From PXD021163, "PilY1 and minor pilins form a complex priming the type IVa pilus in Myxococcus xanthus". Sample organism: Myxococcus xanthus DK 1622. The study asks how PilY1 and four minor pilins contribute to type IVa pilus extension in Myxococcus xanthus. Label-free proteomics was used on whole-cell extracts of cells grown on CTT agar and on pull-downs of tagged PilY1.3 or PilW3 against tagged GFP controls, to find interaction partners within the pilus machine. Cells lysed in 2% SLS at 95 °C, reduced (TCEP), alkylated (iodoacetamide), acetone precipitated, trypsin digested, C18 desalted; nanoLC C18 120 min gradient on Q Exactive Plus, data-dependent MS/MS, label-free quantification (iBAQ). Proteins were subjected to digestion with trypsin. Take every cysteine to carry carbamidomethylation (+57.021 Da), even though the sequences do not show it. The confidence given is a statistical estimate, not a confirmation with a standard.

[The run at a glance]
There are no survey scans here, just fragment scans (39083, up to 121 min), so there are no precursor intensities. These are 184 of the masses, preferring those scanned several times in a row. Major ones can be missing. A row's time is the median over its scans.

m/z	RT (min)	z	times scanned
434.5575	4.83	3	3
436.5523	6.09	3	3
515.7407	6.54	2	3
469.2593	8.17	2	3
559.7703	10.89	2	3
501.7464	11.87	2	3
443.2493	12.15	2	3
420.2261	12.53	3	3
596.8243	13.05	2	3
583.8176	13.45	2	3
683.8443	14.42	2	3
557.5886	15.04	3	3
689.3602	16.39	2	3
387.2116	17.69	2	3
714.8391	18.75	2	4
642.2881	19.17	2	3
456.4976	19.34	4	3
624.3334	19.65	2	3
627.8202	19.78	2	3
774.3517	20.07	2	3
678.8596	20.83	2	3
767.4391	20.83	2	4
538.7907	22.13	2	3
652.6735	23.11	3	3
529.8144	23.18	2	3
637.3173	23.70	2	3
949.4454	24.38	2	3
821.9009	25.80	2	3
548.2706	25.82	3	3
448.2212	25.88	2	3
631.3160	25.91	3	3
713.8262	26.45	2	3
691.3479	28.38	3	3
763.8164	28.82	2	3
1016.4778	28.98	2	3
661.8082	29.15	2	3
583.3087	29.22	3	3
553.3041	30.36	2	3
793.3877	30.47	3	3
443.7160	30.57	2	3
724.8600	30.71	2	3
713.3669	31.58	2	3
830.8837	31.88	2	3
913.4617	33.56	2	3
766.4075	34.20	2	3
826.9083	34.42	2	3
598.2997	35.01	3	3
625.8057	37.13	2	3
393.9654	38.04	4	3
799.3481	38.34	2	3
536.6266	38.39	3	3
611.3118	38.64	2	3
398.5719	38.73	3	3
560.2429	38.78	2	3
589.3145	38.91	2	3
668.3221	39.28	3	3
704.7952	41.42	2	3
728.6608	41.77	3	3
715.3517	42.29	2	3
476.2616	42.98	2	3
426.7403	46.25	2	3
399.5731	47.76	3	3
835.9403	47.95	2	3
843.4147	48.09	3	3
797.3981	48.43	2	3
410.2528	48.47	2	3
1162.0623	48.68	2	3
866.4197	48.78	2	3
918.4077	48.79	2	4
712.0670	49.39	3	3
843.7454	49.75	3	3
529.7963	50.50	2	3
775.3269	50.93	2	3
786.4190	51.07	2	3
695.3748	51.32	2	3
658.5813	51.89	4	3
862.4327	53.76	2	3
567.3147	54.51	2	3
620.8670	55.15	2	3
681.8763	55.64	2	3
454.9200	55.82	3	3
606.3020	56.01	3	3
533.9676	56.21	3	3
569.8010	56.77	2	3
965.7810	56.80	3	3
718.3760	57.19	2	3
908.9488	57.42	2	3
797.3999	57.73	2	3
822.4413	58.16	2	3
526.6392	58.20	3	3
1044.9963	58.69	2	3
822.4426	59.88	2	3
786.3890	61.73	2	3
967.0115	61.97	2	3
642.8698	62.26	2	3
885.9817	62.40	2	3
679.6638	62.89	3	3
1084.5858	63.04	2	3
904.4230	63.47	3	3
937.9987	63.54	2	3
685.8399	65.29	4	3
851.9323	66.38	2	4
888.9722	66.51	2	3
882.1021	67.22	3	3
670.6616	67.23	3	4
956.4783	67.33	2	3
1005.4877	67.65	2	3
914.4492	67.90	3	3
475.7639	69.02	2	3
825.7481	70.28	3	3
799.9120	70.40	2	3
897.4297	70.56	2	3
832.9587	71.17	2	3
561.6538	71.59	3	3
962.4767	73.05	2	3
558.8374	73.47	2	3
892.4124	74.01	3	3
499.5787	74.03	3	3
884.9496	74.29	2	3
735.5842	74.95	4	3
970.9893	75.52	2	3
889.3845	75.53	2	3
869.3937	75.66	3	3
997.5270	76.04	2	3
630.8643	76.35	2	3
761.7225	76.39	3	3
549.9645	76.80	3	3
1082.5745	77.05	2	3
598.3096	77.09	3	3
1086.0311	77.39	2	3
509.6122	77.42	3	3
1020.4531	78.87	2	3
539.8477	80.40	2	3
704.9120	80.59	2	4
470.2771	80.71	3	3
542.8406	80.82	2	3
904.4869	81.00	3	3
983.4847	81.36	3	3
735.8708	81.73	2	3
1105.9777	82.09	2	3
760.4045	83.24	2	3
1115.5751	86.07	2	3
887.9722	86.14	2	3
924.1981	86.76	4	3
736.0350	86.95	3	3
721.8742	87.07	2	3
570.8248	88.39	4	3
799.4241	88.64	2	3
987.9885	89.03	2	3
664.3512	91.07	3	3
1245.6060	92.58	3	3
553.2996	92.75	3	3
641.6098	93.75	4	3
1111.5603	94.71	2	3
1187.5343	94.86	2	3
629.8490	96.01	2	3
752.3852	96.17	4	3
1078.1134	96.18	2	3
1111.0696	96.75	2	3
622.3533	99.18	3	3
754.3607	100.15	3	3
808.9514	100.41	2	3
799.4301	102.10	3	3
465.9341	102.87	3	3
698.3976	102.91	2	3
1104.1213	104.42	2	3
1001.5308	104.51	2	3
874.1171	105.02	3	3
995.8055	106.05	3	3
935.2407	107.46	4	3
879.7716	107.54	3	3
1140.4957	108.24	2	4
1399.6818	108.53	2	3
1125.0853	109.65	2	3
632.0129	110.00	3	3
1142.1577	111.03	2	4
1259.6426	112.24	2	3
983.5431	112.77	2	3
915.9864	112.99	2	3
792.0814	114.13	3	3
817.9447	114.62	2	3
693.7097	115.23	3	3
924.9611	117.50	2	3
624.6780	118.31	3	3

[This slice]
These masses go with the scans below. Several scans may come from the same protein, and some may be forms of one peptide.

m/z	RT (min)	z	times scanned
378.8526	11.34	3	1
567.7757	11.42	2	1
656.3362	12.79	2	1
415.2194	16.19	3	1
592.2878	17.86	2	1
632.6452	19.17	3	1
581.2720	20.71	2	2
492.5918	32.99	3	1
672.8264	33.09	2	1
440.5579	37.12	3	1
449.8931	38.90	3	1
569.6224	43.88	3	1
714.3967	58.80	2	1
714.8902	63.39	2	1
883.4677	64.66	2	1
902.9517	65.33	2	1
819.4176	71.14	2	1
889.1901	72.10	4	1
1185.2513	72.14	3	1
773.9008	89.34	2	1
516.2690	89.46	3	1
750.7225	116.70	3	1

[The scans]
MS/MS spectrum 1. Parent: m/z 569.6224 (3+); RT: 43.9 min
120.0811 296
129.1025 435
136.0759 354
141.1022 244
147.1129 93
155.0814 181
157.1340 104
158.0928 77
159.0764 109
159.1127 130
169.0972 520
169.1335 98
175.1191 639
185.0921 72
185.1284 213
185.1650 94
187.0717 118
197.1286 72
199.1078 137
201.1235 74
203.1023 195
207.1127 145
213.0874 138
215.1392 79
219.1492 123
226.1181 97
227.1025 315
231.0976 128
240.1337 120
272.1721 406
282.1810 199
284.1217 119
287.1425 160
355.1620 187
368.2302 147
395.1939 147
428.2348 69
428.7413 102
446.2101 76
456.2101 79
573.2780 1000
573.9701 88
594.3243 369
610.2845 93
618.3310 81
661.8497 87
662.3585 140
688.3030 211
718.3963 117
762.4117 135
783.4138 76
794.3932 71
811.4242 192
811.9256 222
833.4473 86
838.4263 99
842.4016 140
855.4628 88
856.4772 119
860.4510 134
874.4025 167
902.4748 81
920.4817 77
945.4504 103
Labelled peaks: 158.09: y1-NH3, 175.12: y1, 240.13: internal-APA, 287.14: y4^2, 368.23: b4, 395.19: internal-PAPE, 573.28: y4, 594.32: b6, 688.30: y5, 762.41: b8, 833.45: b9, 874.40: y7, 902.47: b10-H2O, 920.48: b10, 945.45: y8
Top candidate: KAPAPEPAASVDPWDR, secure
Protein: Uncharacterized protein (MXAN_4677, Q1D3D0)

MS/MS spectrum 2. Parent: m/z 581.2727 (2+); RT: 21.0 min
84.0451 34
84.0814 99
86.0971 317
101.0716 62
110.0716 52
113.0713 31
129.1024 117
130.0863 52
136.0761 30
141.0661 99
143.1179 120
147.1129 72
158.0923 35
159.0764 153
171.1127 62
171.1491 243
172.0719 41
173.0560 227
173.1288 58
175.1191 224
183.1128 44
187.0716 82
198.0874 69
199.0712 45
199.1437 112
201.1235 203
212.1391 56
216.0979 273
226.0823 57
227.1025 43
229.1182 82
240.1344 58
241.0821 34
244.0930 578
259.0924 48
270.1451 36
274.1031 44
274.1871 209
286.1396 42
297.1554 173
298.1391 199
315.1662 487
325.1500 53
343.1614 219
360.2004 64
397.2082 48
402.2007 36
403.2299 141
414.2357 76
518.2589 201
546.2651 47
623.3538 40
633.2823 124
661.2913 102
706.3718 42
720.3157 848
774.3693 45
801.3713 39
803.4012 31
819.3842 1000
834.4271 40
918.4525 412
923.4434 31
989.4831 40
Labelled peaks: 84.05: Imm-E-H2O, 143.12: internal-AV-CO, 158.09: y1-NH3, 159.08: internal-N[+0.9840]A-CO, 171.11: internal-AV, 171.15: internal-VV-CO, 173.06: b2, 175.12: y1, 187.07: internal-N[+0.9840]A, 199.14: internal-VV, 201.12: internal-EV-CO, 216.10: a3, 226.08: b3-H2O, 229.12: internal-EV, 244.09: b3, 274.19: y2, 286.14: internal-N[+0.9840]AV, 315.17: a4, 325.15: b4-H2O, 343.16: b4, 403.23: y3, 518.26: y4, 633.28: y5, 720.32: y6, 801.37: y7-H2O, 819.38: y7, 918.45: y8, 989.48: y9
Top candidate: GN[+0.9840]AVVSDDEVR, secure
Protein: Periplasmic chaperone PpiD (MXAN_2644, Q1D910)

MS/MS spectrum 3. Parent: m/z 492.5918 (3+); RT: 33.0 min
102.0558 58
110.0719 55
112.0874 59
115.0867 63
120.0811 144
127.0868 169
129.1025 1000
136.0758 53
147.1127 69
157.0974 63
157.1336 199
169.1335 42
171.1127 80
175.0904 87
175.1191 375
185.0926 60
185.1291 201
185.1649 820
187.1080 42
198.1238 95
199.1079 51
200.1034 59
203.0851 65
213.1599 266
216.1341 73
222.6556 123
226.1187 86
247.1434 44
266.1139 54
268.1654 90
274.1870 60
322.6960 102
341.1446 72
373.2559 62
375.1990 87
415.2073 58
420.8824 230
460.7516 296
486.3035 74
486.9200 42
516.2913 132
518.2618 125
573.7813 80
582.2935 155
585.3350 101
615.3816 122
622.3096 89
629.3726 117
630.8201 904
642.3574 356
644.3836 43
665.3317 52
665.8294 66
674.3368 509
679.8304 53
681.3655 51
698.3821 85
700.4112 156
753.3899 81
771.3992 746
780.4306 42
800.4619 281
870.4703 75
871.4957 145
Labelled peaks: 102.06: Imm-E, 112.09: Imm-R-NH3, 120.08: Imm-F, 157.10: b3^2, 175.12: y1, 198.12: b2-H2O, 199.11: b2-NH3, 216.13: b2, 222.66: y3^2, 322.70: y5^2, 341.14: internal-PQD, 420.88: y10^3, 460.75: y7^2, 486.92: prec-NH3^3, 518.26: y8^2, 573.78: y9-NH3^2, 582.29: y9^2, 622.31: y10-NH3^2, 630.82: y10^2, 644.38: y5, 665.33: y11-H2O^2, 665.83: y11-NH3^2, 674.34: y11^2
Top candidate: KSPQDFEAELRR, secure
Protein: Periplasmic chaperone PpiD (MXAN_2644, Q1D910)

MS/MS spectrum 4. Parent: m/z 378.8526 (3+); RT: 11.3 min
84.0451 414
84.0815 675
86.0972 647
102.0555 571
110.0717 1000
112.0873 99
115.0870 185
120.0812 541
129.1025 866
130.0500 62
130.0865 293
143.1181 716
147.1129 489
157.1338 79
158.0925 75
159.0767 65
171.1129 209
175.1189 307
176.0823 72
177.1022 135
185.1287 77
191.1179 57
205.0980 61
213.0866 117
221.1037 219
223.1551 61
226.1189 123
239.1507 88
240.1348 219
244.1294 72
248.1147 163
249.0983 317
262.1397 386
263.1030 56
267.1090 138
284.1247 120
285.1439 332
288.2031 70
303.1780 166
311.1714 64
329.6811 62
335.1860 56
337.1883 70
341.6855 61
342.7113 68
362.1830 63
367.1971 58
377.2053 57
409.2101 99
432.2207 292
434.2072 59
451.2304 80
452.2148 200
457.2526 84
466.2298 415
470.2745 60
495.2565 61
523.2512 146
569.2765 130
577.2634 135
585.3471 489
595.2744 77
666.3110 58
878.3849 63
Labelled peaks: 84.05: Imm-E-H2O, 84.08: Imm-K-NH3, 102.06: Imm-E, 120.08: Imm-F, 129.10: y1-H2O, 130.09: y1-NH3, 147.11: y1, 226.12: b4-H2O^2, 239.15: b2-H2O, 240.13: b2-NH3, 244.13: y2-H2O, 262.14: y2, 284.12: internal-PDA, 337.19: b3-NH3, 409.21: y3, 451.23: b4-H2O, 452.21: b4-NH3, 466.23: y4, 523.25: b5-NH3, 577.26: y5-H2O, 595.27: y5, 666.31: y6, 878.38: y8
Top candidate: QKPDAEGFDK, secure
Protein: Periplasmic chaperone PpiD (MXAN_2644, Q1D910)

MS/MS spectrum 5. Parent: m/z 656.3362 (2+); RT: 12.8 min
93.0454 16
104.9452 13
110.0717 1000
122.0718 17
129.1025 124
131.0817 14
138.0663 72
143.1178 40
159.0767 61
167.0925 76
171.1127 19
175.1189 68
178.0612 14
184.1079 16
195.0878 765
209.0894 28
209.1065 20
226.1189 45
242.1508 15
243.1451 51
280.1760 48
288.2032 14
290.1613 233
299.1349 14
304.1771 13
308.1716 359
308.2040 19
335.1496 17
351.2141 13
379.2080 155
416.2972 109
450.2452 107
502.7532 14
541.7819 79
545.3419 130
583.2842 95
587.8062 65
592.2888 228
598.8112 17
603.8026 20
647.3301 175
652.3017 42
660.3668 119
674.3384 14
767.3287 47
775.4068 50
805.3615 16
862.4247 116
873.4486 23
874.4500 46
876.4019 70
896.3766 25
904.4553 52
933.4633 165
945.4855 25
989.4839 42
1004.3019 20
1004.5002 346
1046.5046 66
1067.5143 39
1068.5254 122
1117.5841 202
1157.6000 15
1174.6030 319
Labelled peaks: 110.07: Imm-H, 129.10: y1-H2O, 131.08: internal-AS-CO, 143.12: internal-GI-CO, 159.08: internal-AS, 167.09: a2, 171.11: internal-GI, 195.09: b2, 242.15: internal-GIA, 280.18: a3, 290.16: b3-H2O, 308.17: b3, 351.21: a4, 379.21: b4, 416.30: y3, 450.25: b5, 502.75: y9^2, 545.34: y4, 583.28: b11^2, 587.81: y11^2, 647.33: prec-H2O^2, 652.30: b7, 660.37: y5, 767.33: b8, 862.42: y7, 896.38: b9, 933.46: y8, 1004.50: y9, 1117.58: y10, 1174.60: y11
Top candidate: HGIAASDDELRK, secure
Protein: Periplasmic chaperone PpiD (MXAN_2644, Q1D910)

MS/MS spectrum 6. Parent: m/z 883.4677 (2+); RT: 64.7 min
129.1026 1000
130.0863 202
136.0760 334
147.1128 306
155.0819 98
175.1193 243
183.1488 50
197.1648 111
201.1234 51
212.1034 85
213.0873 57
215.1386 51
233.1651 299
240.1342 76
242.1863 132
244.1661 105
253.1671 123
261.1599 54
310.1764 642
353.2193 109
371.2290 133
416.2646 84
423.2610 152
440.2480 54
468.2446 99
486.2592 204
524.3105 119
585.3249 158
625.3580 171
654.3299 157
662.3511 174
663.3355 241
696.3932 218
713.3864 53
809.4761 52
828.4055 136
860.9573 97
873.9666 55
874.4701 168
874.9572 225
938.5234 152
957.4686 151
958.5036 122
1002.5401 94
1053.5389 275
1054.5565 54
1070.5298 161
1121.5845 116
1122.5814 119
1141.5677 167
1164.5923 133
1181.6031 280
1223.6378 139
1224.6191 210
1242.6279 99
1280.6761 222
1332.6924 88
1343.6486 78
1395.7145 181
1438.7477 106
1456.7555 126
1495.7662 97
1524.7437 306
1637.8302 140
Labelled peaks: 129.10: y1-H2O, 130.09: y1-NH3, 136.08: Imm-Y, 147.11: y1, 215.14: internal-TL, 242.19: b2, 310.18: y2, 353.22: b3-H2O, 371.23: b3, 423.26: y3, 468.24: b4-H2O, 486.26: b4, 524.31: y4, 585.32: b5, 625.36: y5, 663.34: b12-H2O^2, 696.39: y6, 713.39: b6, 809.48: y7, 828.41: b7, 874.47: prec-H2O^2, 874.96: prec-NH3^2, 938.52: y8, 957.47: b8, 1053.54: y9, 1070.53: b9, 1141.57: b10, 1164.59: y10-NH3, 1181.60: y10, 1224.62: b11-H2O, 1242.63: b11, 1280.68: y11, 1343.65: b12, 1395.71: y12, 1438.75: b13-H2O, 1456.76: b13, 1524.74: y13, 1637.83: y14
Top candidate: KLEDVQDEIATTLYK, secure
Protein: Periplasmic chaperone PpiD (MXAN_2644, Q1D910)

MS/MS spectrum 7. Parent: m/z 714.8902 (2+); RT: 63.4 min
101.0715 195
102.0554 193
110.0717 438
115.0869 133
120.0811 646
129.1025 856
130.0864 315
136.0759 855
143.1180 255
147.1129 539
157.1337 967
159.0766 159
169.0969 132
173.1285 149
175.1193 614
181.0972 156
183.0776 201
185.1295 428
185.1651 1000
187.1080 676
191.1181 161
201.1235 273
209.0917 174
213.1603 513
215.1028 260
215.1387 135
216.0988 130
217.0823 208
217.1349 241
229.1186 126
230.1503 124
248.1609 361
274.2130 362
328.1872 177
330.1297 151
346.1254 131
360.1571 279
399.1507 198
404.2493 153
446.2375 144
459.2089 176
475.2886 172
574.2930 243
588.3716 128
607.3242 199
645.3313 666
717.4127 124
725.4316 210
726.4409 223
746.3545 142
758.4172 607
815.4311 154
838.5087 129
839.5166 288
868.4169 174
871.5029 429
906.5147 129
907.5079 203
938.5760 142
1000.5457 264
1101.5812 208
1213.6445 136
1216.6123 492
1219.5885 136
Labelled peaks: 101.07: Imm-Q, 102.06: Imm-E, 175.12: y1, 185.17: a2, 213.16: b2, 328.19: b3, 346.13: internal-N[+0.9840]TE, 446.24: y4, 459.21: internal-N[+0.9840]TEL, 574.29: y5, 645.33: y6, 758.42: y7, 871.50: y8, 1000.55: y9, 1101.58: y10, 1216.61: y11
Top candidate: LVN[+0.9840]TELLAQAAER, secure
Protein: Periplasmic chaperone PpiD (MXAN_2644, Q1D910)

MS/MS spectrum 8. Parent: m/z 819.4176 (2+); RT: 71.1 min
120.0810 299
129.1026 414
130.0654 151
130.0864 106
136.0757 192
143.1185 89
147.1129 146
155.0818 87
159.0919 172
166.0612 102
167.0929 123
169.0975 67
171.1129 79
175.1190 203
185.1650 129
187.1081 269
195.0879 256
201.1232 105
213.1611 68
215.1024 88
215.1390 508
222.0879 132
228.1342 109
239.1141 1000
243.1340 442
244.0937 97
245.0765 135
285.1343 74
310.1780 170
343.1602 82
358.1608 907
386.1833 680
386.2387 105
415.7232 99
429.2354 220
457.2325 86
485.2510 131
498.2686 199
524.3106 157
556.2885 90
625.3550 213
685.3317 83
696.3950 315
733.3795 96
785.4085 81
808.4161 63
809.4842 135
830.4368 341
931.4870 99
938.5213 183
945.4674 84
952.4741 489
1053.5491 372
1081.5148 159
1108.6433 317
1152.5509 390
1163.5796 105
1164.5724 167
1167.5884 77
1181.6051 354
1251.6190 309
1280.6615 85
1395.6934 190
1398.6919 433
Compared with scan 6, this peptide measures about 128.10 Da lighter. Recurring here: scan 6's y5, y6, y7, y8, y9, y10, y11 and y12. Shifted by that mass: that scan's b3 to 243.13 (b2 here), b4 to 358.16 (b3 here), b5 to 457.23 (b4 here).
Labelled peaks: 129.10: y1-H2O, 130.09: y1-NH3, 136.08: Imm-Y, 147.11: y1, 215.14: a2, 243.13: b2, 310.18: y2, 343.16: internal-DVQ, 358.16: b3, 429.24: a4, 457.23: b4, 524.31: y4, 625.36: y5, 696.40: y6, 809.48: y7, 938.52: y8, 1053.55: y9, 1164.57: y10-NH3, 1181.61: y10, 1280.66: y11, 1395.69: y12
Top candidate: LEDVQDEIATTLYK, secure
Protein: Periplasmic chaperone PpiD (MXAN_2644, Q1D910)
Probable co-eluting peptide: THFVAEPFVMATMR (2+, m/z 818.90): 175.12: y1, 239.11: b2, 386.18: b3, 485.25: b4, 556.29: b5, 685.33: b6, 952.47: y8, 1081.51: y9, 1152.55: y10, 1251.62: y11, 1398.69: y12

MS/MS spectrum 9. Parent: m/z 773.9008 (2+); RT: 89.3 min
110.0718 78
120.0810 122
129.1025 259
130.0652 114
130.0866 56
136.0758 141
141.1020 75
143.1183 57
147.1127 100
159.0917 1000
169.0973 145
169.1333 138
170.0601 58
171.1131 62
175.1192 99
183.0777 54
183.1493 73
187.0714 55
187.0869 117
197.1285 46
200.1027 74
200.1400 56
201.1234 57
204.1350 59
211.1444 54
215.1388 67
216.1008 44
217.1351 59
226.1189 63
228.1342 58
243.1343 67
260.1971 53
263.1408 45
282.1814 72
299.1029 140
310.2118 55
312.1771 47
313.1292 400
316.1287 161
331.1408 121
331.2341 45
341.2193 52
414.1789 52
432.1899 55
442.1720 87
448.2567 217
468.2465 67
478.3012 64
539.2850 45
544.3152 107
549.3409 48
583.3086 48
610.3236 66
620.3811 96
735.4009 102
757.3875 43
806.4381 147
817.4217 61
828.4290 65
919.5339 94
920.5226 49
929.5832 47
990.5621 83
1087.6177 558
Labelled peaks: 120.08: Imm-F, 129.10: y1-H2O, 130.09: y1-NH3, 141.10: internal-PA-CO, 147.11: y1, 159.09: Imm-W, 169.10: internal-PA, 187.07: internal-AD, 260.20: y2, 282.18: internal-PAL, 313.13: b3-H2O, 316.13: internal-WE, 331.14: b3, 331.23: y3, 442.17: b4-H2O, 468.25: internal-PALAD, 478.30: y4, 539.29: internal-PALADA, 544.32: y11^2, 549.34: y5, 620.38: y6, 735.40: y7, 806.44: y8, 919.53: y9, 990.56: y10, 1087.62: y11
Top candidate: GSWEPALADAAFALK, secure
Protein: Periplasmic chaperone PpiD (MXAN_2644, Q1D910)

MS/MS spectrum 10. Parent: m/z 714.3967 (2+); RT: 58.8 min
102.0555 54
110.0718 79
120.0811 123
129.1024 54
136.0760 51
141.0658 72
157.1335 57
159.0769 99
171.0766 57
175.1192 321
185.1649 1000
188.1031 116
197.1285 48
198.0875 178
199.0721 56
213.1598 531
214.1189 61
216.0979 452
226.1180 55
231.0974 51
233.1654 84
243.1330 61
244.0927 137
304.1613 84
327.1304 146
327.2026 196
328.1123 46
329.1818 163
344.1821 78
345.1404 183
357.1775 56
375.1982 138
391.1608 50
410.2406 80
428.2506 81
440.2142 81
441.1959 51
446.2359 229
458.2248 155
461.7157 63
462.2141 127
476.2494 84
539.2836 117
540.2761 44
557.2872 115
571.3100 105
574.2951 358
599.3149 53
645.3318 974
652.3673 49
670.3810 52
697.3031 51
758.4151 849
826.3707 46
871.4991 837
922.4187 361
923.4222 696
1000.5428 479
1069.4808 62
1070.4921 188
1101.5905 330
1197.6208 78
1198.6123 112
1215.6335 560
Compared with scan 7, the neutral mass is about 0.99 Da lighter. Shared peaks include that scan's y1, y4, y5, y6, y7, y8, y9 and y10. Shifted by that mass: that scan's b3 to 327.20, y11 to 1215.63.
Labelled peaks: 102.06: Imm-E, 175.12: y1, 185.16: a2, 188.10: internal-NT-CO, 198.09: internal-NT-H2O, 213.16: b2, 214.12: internal-VN, 216.10: internal-NT, 231.10: internal-TE, 243.13: internal-EL, 304.16: y2, 327.13: internal-NTE-H2O, 327.20: b3, 344.18: internal-TEL, 345.14: internal-NTE, 375.20: y3, 410.24: b4-H2O, 428.25: b4, 446.24: y4, 458.22: internal-NTEL, 539.28: b5-H2O, 574.30: y5, 599.31: y11-H2O^2, 645.33: y6, 652.37: b6-H2O, 670.38: b6, 758.42: y7, 871.50: y8, 1000.54: y9, 1101.59: y10, 1197.62: y11-H2O, 1198.61: y11-NH3, 1215.63: y11
Top candidate: LVNTELLAQAAER, secure
Protein: Periplasmic chaperone PpiD (MXAN_2644, Q1D910)

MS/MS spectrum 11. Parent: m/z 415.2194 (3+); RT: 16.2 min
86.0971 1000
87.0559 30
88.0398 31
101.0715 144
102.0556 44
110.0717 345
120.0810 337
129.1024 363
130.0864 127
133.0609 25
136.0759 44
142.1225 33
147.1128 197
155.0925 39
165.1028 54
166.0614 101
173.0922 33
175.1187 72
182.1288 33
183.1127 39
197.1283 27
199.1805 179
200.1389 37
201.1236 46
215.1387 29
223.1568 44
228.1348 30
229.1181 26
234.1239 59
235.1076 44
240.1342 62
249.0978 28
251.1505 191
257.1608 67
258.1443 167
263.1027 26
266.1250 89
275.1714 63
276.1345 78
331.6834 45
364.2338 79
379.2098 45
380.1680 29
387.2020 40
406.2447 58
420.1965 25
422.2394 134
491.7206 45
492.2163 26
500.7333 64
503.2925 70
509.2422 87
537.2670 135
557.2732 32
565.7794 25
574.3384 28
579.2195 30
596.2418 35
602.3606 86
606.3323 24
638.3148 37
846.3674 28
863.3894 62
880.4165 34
Labelled peaks: 86.10: Imm-L/I, 87.06: Imm-N, 88.04: Imm-D, 101.07: Imm-Q, 110.07: Imm-H, 120.08: Imm-F, 129.10: y1-H2O, 130.09: y1-NH3, 147.11: y1, 199.18: a2, 223.16: internal-IH-CO, 235.11: internal-DF-CO, 251.15: internal-IH, 257.16: y2-H2O, 258.14: y2-NH3, 263.10: internal-DF, 266.13: internal-HQ, 275.17: y2, 276.13: internal-FQ, 364.23: b3, 379.21: internal-IHQ, 380.17: internal-HQN, 422.24: y3, 509.24: y8^2, 537.27: y4, 557.27: y9-NH3^2, 565.78: y9^2, 606.33: b5, 638.31: y5, 863.39: y7-NH3, 880.42: y7
Top candidate: LIHQNTDFQK, secure
Protein: Periplasmic chaperone PpiD (MXAN_2644, Q1D910)

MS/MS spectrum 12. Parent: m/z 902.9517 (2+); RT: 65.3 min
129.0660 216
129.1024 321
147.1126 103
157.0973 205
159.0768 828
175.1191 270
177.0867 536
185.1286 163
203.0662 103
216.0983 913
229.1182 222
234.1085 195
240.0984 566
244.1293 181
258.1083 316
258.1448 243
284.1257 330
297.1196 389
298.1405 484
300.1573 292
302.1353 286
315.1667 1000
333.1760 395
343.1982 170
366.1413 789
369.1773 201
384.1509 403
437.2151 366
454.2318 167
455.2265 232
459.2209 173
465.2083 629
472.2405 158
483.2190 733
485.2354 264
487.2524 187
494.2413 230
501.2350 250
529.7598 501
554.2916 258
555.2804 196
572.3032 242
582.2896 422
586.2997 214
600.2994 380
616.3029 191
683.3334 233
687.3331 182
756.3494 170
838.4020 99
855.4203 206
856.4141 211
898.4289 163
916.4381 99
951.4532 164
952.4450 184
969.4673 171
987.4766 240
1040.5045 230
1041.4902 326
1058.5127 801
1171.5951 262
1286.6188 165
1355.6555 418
Labelled peaks: 129.10: internal-VG-CO, 157.10: internal-VG, 159.08: y2-H2O, 177.09: y2, 185.13: internal-AI, 203.07: internal-DS, 216.10: y3-H2O, 229.12: internal-ID, 234.11: y3, 240.10: b2-H2O, 244.13: internal-GSV, 258.11: b2, 258.14: internal-VGT, 284.13: internal-DSV-H2O, 297.12: b3-H2O, 300.16: internal-AID, 302.14: internal-DSV, 315.17: y4-H2O, 333.18: y4, 343.20: internal-GSVV, 384.15: b4-H2O, 483.22: b5-H2O, 501.24: b5, 572.30: a6, 582.29: b6-H2O, 600.30: b6, 683.33: b7-H2O, 898.43: b9-H2O, 916.44: b9, 969.47: b10-H2O, 987.48: b10, 1040.50: b11-H2O, 1041.49: b11-NH3, 1058.51: b11, 1171.60: b12, 1286.62: b13, 1355.66: b14-H2O
Top candidate: EQGSVVTNTAAIDSVVGTG, secure
Protein: Periplasmic chaperone PpiD (MXAN_2644, Q1D910)

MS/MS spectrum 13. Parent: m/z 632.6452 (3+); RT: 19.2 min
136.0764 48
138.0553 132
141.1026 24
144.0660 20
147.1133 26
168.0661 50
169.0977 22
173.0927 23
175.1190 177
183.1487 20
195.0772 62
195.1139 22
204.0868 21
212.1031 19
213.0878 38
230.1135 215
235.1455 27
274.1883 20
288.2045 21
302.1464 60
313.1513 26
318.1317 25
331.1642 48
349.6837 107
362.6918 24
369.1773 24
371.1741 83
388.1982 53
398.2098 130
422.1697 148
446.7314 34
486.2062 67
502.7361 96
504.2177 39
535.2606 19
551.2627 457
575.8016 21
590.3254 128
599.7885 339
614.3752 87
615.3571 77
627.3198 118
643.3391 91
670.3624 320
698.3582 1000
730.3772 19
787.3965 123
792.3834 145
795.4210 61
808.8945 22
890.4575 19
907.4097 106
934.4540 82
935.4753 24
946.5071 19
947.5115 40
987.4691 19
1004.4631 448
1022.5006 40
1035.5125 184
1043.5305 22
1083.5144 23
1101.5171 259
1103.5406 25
Labelled peaks: 141.10: internal-PA-CO, 169.10: internal-PA, 175.12: y1, 195.11: internal-PP, 213.09: internal-PD, 288.20: y2, 349.68: b8^2, 388.20: b4, 398.21: b9^2, 446.73: b10^2, 502.74: y9^2, 551.26: y10^2, 590.33: y5, 599.79: y11^2, 627.32: b7, 670.36: a8, 698.36: b8, 792.38: y7, 907.41: y8, 1004.46: y9, 1083.51: y10-H2O, 1101.52: y10
Top candidate: SGSRPAAAPPPDSDSTNIR, secure
Protein: Uncharacterized protein (MXAN_4677, Q1D3D0)
Probable co-eluting peptide: TQTFGSPAEAQK (2+, m/z 632.81): 147.11: y1, 230.11: b2, 331.16: b3, 643.34: y6, 730.38: y7, 787.40: y8, 1035.51: y10

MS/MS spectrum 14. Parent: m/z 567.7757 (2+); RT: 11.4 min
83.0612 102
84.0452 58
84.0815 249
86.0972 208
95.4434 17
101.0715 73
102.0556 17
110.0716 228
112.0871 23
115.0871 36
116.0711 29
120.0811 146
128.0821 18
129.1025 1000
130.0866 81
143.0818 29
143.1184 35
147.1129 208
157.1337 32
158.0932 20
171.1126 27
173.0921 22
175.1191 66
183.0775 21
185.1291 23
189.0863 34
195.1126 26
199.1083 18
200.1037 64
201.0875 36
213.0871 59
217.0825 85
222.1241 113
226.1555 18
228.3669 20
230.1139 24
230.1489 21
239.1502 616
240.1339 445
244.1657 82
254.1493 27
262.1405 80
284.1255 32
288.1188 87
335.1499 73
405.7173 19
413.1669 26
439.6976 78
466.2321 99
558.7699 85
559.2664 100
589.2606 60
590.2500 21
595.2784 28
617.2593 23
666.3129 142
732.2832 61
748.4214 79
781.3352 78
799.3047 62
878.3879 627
The same neutral mass as scan 4, in a different charge state and at about the same time. Recurring here: that scan's y1, y2, y4, y5, y6 and y8.
Labelled peaks: 84.05: Imm-E-H2O, 84.08: Imm-K-NH3, 101.07: a1, 102.06: Imm-E, 120.08: Imm-F, 129.10: y1-H2O, 130.09: y1-NH3, 147.11: y1, 173.09: internal-AE-CO, 183.08: internal-AE-H2O, 201.09: internal-AE, 213.09: internal-PD, 226.16: internal-KP, 239.15: b2-H2O, 240.13: b2-NH3, 262.14: y2, 284.13: internal-PDA, 413.17: internal-PDAE, 439.70: y8^2, 466.23: y4, 558.77: prec-H2O^2, 559.27: prec-NH3^2, 595.28: y5, 617.26: internal-PDAEGF, 666.31: y6, 781.34: y7, 878.39: y8
Top candidate: QKPDAEGFDK, secure
Protein: Periplasmic chaperone PpiD (MXAN_2644, Q1D910)

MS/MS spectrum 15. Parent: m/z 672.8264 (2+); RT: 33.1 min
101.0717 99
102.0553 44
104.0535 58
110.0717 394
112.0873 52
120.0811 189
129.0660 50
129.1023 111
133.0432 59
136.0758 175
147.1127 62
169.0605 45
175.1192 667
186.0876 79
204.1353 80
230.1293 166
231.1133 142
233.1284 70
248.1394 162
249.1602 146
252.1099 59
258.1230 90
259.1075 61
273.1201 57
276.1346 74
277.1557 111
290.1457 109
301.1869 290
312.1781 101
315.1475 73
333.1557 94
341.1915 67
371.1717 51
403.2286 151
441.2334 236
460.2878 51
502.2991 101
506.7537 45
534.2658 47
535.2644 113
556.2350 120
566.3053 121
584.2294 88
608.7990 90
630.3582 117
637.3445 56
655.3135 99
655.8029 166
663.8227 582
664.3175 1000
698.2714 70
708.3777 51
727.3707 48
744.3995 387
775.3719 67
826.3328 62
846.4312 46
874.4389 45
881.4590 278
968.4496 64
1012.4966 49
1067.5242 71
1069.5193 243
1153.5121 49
Labelled peaks: 101.07: a1, 104.05: Imm-M, 110.07: Imm-H, 112.09: Imm-R-NH3, 120.08: Imm-F, 175.12: y1, 248.14: a2, 252.11: internal-HN, 258.12: b2-H2O, 259.11: b2-NH3, 273.12: y2-NH3, 276.13: b2, 290.15: y2, 315.15: b3-H2O, 333.16: b3, 403.23: y3, 441.23: y7^2, 502.30: y4, 506.75: y8^2, 535.26: y9^2, 584.23: b5-NH3, 608.80: y10^2, 630.36: y5, 663.82: prec-H2O^2, 664.32: prec-NH3^2, 698.27: b6-NH3, 727.37: y6-NH3, 744.40: y6, 826.33: b7-NH3, 881.46: y7, 1012.50: y8, 1069.52: y9, 1153.51: b10-NH3
Top candidate: QFGMHNQVLDR, secure
Protein: Periplasmic chaperone PpiD (MXAN_2644, Q1D910)

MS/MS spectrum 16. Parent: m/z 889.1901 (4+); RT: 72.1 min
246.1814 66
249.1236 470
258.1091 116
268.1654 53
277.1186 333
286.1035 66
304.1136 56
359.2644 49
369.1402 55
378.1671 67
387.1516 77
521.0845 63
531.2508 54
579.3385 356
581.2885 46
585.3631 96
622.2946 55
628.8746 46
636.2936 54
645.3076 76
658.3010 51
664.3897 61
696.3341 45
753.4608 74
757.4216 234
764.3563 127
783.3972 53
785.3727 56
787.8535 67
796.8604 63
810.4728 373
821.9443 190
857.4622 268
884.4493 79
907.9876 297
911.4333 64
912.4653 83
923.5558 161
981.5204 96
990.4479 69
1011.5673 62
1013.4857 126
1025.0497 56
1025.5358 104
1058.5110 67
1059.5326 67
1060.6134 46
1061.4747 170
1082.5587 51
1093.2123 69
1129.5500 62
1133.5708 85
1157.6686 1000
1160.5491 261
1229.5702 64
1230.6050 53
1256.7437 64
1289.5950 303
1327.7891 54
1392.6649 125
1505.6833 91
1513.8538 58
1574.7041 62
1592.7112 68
Labelled peaks: 246.18: y2, 249.12: a2, 258.11: internal-AEG, 268.17: internal-AVP, 277.12: b2, 286.10: internal-TDS-H2O, 304.11: internal-TDS, 359.26: y3, 378.17: b3, 387.15: internal-AEGE, 531.25: b9^2, 579.34: y11^2, 585.36: y5, 628.87: y12^2, 636.29: b11-H2O^2, 645.31: b11^2, 664.39: y13^2, 753.46: y7, 757.42: y15^2, 764.36: b6, 787.85: b14-H2O^2, 796.86: b14^2, 810.47: y8, 821.94: y16^2, 857.46: y17^2, 907.99: y18^2, 923.56: y9, 981.52: y19^2, 990.45: b8, 1025.05: y20^2, 1059.53: y30^3, 1060.61: y10, 1061.47: b9, 1082.56: y21^2, 1093.21: y31^3, 1157.67: y11, 1160.55: b10, 1256.74: y12, 1289.60: b11, 1327.79: y13, 1505.68: b13, 1513.85: y15, 1574.70: b14-H2O, 1592.71: b14
Top candidate: FETETRPEAVETDSFTAEGEAVPHLGPAPELVK, secure
Protein: Periplasmic chaperone PpiD (MXAN_2644, Q1D910)

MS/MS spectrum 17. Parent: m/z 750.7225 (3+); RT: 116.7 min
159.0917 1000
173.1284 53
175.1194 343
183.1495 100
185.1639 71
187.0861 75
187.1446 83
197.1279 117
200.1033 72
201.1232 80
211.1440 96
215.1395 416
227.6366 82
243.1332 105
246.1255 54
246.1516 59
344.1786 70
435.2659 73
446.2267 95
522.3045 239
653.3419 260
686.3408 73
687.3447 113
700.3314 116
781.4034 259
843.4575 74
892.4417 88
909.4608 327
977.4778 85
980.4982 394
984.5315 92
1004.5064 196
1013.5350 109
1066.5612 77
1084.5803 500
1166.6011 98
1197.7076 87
Labelled peaks: 159.09: Imm-W, 175.12: y1, 183.15: internal-IP-CO, 200.10: internal-AQ, 211.14: internal-IP, 215.14: a2, 243.13: b2, 435.27: y3, 446.23: y7-H2O^2, 522.30: y4, 653.34: y5, 781.40: y6, 892.44: y7-NH3, 909.46: y7, 980.50: y8, 1004.51: y17^2, 1013.54: b9, 1066.56: b10-H2O, 1084.58: b10
Top candidate: EIPLRDFAAAWAQQMSFLR, secure
Protein: Periplasmic chaperone PpiD (MXAN_2644, Q1D910)

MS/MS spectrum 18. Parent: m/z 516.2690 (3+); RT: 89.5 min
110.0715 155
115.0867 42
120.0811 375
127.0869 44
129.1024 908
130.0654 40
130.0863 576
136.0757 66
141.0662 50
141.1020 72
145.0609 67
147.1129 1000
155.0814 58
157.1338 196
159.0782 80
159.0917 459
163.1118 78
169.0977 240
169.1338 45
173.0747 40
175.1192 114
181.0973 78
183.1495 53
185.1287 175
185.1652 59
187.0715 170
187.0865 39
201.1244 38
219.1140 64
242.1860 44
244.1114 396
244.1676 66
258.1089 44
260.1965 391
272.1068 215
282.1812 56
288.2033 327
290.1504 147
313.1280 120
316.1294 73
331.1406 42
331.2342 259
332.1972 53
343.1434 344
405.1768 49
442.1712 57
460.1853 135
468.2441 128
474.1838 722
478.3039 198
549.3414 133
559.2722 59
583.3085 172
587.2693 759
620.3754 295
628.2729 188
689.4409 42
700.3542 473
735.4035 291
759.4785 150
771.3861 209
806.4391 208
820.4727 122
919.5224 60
The same neutral mass as scan 9, at another charge and at about the same time. Recurring here: scan 9's y2, y3, y4, y5, y6, y7, y8 and y9.
Labelled peaks: 120.08: Imm-F, 129.10: y1-H2O, 130.09: y1-NH3, 145.06: b2, 147.11: y1, 159.09: Imm-W, 242.19: y2-H2O, 258.11: internal-ADA, 260.20: y2, 282.18: internal-PAL, 290.15: internal-AAF, 313.13: b3-H2O, 331.14: b3, 331.23: y3, 332.20: internal-FAL, 405.18: internal-DAAF, 442.17: b4-H2O, 460.19: b4, 468.24: internal-PALAD, 478.30: y4, 549.34: y5, 620.38: y6, 628.27: b6, 735.40: y7, 806.44: y8, 919.52: y9
Top candidate: GSWEPALADAAFALK, secure
Protein: Periplasmic chaperone PpiD (MXAN_2644, Q1D910)

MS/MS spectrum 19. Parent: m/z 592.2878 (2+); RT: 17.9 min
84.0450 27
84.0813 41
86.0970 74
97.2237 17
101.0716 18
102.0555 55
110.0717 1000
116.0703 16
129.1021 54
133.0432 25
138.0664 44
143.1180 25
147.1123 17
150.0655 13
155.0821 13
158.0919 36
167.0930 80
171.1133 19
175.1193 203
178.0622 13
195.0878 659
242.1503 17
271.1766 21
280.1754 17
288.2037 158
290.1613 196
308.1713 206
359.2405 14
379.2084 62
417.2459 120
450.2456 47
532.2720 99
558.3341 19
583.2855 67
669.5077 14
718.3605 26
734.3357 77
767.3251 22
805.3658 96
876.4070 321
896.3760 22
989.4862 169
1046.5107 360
Relative to scan 5, the neutral mass is about 128.10 Da lighter. The peaks in common include that scan's b2, b3, b4, b5, b8 and b9. Shifted by that mass: scan 5's y3 to 288.20 (y2 here), y4 to 417.25 (y3 here), y5 to 532.27 (y4 here), y7 to 734.34 (y6 here), y8 to 805.37 (y7 here).
Labelled peaks: 84.05: Imm-E-H2O, 86.10: Imm-L/I, 102.06: Imm-E, 110.07: Imm-H, 143.12: internal-GI-CO, 158.09: y1-NH3, 167.09: a2, 171.11: internal-GI, 175.12: y1, 195.09: b2, 242.15: internal-GIA, 271.18: y2-NH3, 280.18: a3, 288.20: y2, 290.16: b3-H2O, 308.17: b3, 379.21: b4, 417.25: y3, 450.25: b5, 532.27: y4, 583.29: prec-H2O^2, 734.34: y6, 767.33: b8, 805.37: y7, 876.41: y8, 896.38: b9, 989.49: y9, 1046.51: y10
Top candidate: HGIAASDDELR, secure
Protein: Periplasmic chaperone PpiD (MXAN_2644, Q1D910)

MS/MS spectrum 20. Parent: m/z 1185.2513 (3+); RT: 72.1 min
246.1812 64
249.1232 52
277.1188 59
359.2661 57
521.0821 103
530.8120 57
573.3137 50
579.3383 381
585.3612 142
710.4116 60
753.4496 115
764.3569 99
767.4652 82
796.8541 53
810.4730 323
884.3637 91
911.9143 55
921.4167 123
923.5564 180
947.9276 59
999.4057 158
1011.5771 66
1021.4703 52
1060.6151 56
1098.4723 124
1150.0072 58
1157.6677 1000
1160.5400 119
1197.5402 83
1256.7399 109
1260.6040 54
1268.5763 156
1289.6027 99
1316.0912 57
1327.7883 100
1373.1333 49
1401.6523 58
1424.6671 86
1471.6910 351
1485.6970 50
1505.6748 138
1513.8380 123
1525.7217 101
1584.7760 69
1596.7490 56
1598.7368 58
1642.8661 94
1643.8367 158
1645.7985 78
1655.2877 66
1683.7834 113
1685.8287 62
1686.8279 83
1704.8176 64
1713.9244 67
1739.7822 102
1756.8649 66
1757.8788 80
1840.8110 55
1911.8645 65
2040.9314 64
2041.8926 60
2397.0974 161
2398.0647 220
The same neutral mass as scan 16, in a different charge state and at about the same time. The peaks in common include scan 16's y7, y8, y9, y10, y11, y11^2, y12 and y15.
Labelled peaks: 246.18: y2, 249.12: a2, 277.12: b2, 359.27: y3, 530.81: y10^2, 573.31: internal-PHLGPA, 579.34: y11^2, 585.36: y5, 753.45: y7, 764.36: b6, 796.85: b14^2, 810.47: y8, 911.91: b16-H2O^2, 923.56: y9, 947.93: b17-NH3^2, 1060.62: y10, 1157.67: y11, 1256.74: y12, 1289.60: b11, 1316.09: b24^2, 1505.67: b13, 1513.84: y15, 1713.92: y17, 1739.78: b15, 1840.81: b16, 1911.86: b17
Top candidate: FETETRPEAVETDSFTAEGEAVPHLGPAPELVK, secure
Protein: Periplasmic chaperone PpiD (MXAN_2644, Q1D910)

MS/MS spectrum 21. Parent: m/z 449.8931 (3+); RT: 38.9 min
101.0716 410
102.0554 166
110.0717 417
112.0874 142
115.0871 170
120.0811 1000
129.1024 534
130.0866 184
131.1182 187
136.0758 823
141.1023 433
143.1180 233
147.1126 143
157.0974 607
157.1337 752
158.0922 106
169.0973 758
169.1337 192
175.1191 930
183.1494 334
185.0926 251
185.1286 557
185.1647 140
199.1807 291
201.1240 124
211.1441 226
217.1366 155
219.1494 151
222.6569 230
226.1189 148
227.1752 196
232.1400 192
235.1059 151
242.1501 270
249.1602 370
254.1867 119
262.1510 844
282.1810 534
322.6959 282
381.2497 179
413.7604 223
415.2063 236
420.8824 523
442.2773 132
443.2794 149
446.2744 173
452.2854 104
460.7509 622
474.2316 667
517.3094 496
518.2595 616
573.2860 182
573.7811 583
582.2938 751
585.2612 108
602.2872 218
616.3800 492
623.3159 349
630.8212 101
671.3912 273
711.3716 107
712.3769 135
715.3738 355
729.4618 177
Compared with scan 3, the neutral mass is about 128.10 Da lighter. Recurring here: that scan's y1, y3^2, y5^2, y7^2, y8^2, y9^2, y10^2 and y10^3.
Labelled peaks: 101.07: Imm-Q, 102.06: Imm-E, 112.09: Imm-R-NH3, 120.08: Imm-F, 157.10: a2, 158.09: y1-NH3, 175.12: y1, 185.09: b2, 222.66: y3^2, 322.70: y5^2, 420.88: y10^3, 460.75: y7^2, 518.26: y8^2, 573.29: y9-H2O^2, 573.78: y9-NH3^2, 582.29: y9^2, 630.82: y10^2
Top candidate: SPQDFEAELRR, secure
Protein: Periplasmic chaperone PpiD (MXAN_2644, Q1D910)

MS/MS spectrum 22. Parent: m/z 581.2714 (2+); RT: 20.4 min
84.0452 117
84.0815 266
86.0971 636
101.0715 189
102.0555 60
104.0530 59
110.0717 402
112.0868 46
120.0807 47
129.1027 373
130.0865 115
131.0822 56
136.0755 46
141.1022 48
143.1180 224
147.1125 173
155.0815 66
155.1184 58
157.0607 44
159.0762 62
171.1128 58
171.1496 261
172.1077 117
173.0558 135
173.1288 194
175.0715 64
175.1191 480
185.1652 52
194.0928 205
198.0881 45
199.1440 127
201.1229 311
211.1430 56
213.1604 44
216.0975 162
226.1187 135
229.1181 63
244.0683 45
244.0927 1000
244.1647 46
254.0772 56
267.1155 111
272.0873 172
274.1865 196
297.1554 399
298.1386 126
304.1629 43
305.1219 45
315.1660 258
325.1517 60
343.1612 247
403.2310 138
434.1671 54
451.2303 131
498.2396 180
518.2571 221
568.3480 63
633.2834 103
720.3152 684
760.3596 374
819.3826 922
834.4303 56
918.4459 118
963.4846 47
The same precursor as scan 2. The peaks in common include that scan's y1, y2, y3, y4, y5, y6, y7 and y8.
Labelled peaks: 84.05: Imm-E-H2O, 102.06: Imm-E, 112.09: Imm-R-NH3, 173.06: b2, 175.12: y1, 216.10: a3, 244.09: b3, 274.19: y2, 315.17: a4, 325.15: b4-H2O, 343.16: b4, 403.23: y3, 518.26: y4, 633.28: y5, 720.32: y6, 819.38: y7, 918.45: y8
Top candidate: GN[+0.9840]AVVSDDEVR, secure
Protein: Periplasmic chaperone PpiD (MXAN_2644, Q1D910)

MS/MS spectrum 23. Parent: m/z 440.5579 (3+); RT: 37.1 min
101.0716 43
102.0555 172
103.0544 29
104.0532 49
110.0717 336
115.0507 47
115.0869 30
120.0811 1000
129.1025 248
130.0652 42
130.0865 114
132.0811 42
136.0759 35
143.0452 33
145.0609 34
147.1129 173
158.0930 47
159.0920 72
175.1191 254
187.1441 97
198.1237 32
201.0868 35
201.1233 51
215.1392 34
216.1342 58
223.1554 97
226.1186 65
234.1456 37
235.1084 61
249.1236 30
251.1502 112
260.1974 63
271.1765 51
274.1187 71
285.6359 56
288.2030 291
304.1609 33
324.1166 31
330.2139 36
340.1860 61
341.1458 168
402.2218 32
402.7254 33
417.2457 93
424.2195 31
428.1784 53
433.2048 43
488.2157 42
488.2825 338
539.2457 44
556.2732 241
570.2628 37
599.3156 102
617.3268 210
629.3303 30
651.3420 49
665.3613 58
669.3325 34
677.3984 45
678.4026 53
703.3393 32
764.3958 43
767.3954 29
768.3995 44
Relative to scan 3, this peptide measures about 156.10 Da lighter. Recurring here: that scan's b2 and y1. Shifted by that mass: that scan's y5 to 488.28 (y4 here).
Labelled peaks: 101.07: Imm-Q, 102.06: Imm-E, 120.08: Imm-F, 158.09: y1-NH3, 175.12: y1, 198.12: b2-H2O, 201.09: internal-EA, 216.13: b2, 226.12: internal-PQ, 271.18: y2-NH3, 288.20: y2, 341.15: internal-PQD, 417.25: y3, 424.22: b4-NH3, 428.18: internal-SPQD, 488.22: internal-PQDF, 488.28: y4, 539.25: b5-NH3, 556.27: b5, 599.32: y5-H2O, 617.33: y5, 703.34: b6, 764.40: y6
Top candidate: KSPQDFEAELR, secure
Protein: Periplasmic chaperone PpiD (MXAN_2644, Q1D910)

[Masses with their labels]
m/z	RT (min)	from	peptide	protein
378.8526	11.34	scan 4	QKPDAEGFDK	Periplasmic chaperone PpiD (Q1D910)
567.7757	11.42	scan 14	QKPDAEGFDK	Periplasmic chaperone PpiD (Q1D910)
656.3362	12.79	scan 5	HGIAASDDELRK	Periplasmic chaperone PpiD (Q1D910)
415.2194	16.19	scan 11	LIHQNTDFQK	Periplasmic chaperone PpiD (Q1D910)
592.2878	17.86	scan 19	HGIAASDDELR	Periplasmic chaperone PpiD (Q1D910)
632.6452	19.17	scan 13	SGSRPAAAPPPDSDSTNIR	Uncharacterized protein (Q1D3D0)
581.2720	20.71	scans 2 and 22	GN[+0.9840]AVVSDDEVR	Periplasmic chaperone PpiD (Q1D910)
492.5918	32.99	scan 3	KSPQDFEAELRR	Periplasmic chaperone PpiD (Q1D910)
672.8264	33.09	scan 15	QFGMHNQVLDR	Periplasmic chaperone PpiD (Q1D910)
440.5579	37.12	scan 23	KSPQDFEAELR	Periplasmic chaperone PpiD (Q1D910)
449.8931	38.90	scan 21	SPQDFEAELRR	Periplasmic chaperone PpiD (Q1D910)
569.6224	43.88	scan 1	KAPAPEPAASVDPWDR	Uncharacterized protein (Q1D3D0)
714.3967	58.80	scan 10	LVNTELLAQAAER	Periplasmic chaperone PpiD (Q1D910)
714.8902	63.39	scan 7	LVN[+0.9840]TELLAQAAER	Periplasmic chaperone PpiD (Q1D910)
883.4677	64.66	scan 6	KLEDVQDEIATTLYK	Periplasmic chaperone PpiD (Q1D910)
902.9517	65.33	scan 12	EQGSVVTNTAAIDSVVGTG	Periplasmic chaperone PpiD (Q1D910)
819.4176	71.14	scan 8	LEDVQDEIATTLYK	Periplasmic chaperone PpiD (Q1D910)
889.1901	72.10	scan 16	FETETRPEAVETDSFTAEGEAVPHLGPAPELVK	Periplasmic chaperone PpiD (Q1D910)
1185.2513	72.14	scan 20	FETETRPEAVETDSFTAEGEAVPHLGPAPELVK	Periplasmic chaperone PpiD (Q1D910)
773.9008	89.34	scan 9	GSWEPALADAAFALK	Periplasmic chaperone PpiD (Q1D910)
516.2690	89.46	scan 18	GSWEPALADAAFALK	Periplasmic chaperone PpiD (Q1D910)
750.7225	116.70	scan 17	EIPLRDFAAAWAQQMSFLR	Periplasmic chaperone PpiD (Q1D910)

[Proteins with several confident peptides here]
- Scans 1 and 13: 2 peptides of Uncharacterized protein (MXAN_4677, Q1D3D0). These scans cover residues 111-129 and 155-170 of its 335 residues.
- Scans 2, 3, 4, 5, 6, 7, 8, 9, 10, 11, 12, 14, 15, 16, 17, 18, 19, 20, 21, 22 and 23: 16 peptides of Periplasmic chaperone PpiD (MXAN_2644, Q1D910). These scans cover residues 55-73, 86-131, 150-161, 174-184, 310-324, 353-367, 408-440, 470-479 and 506-524 of its 524 residues.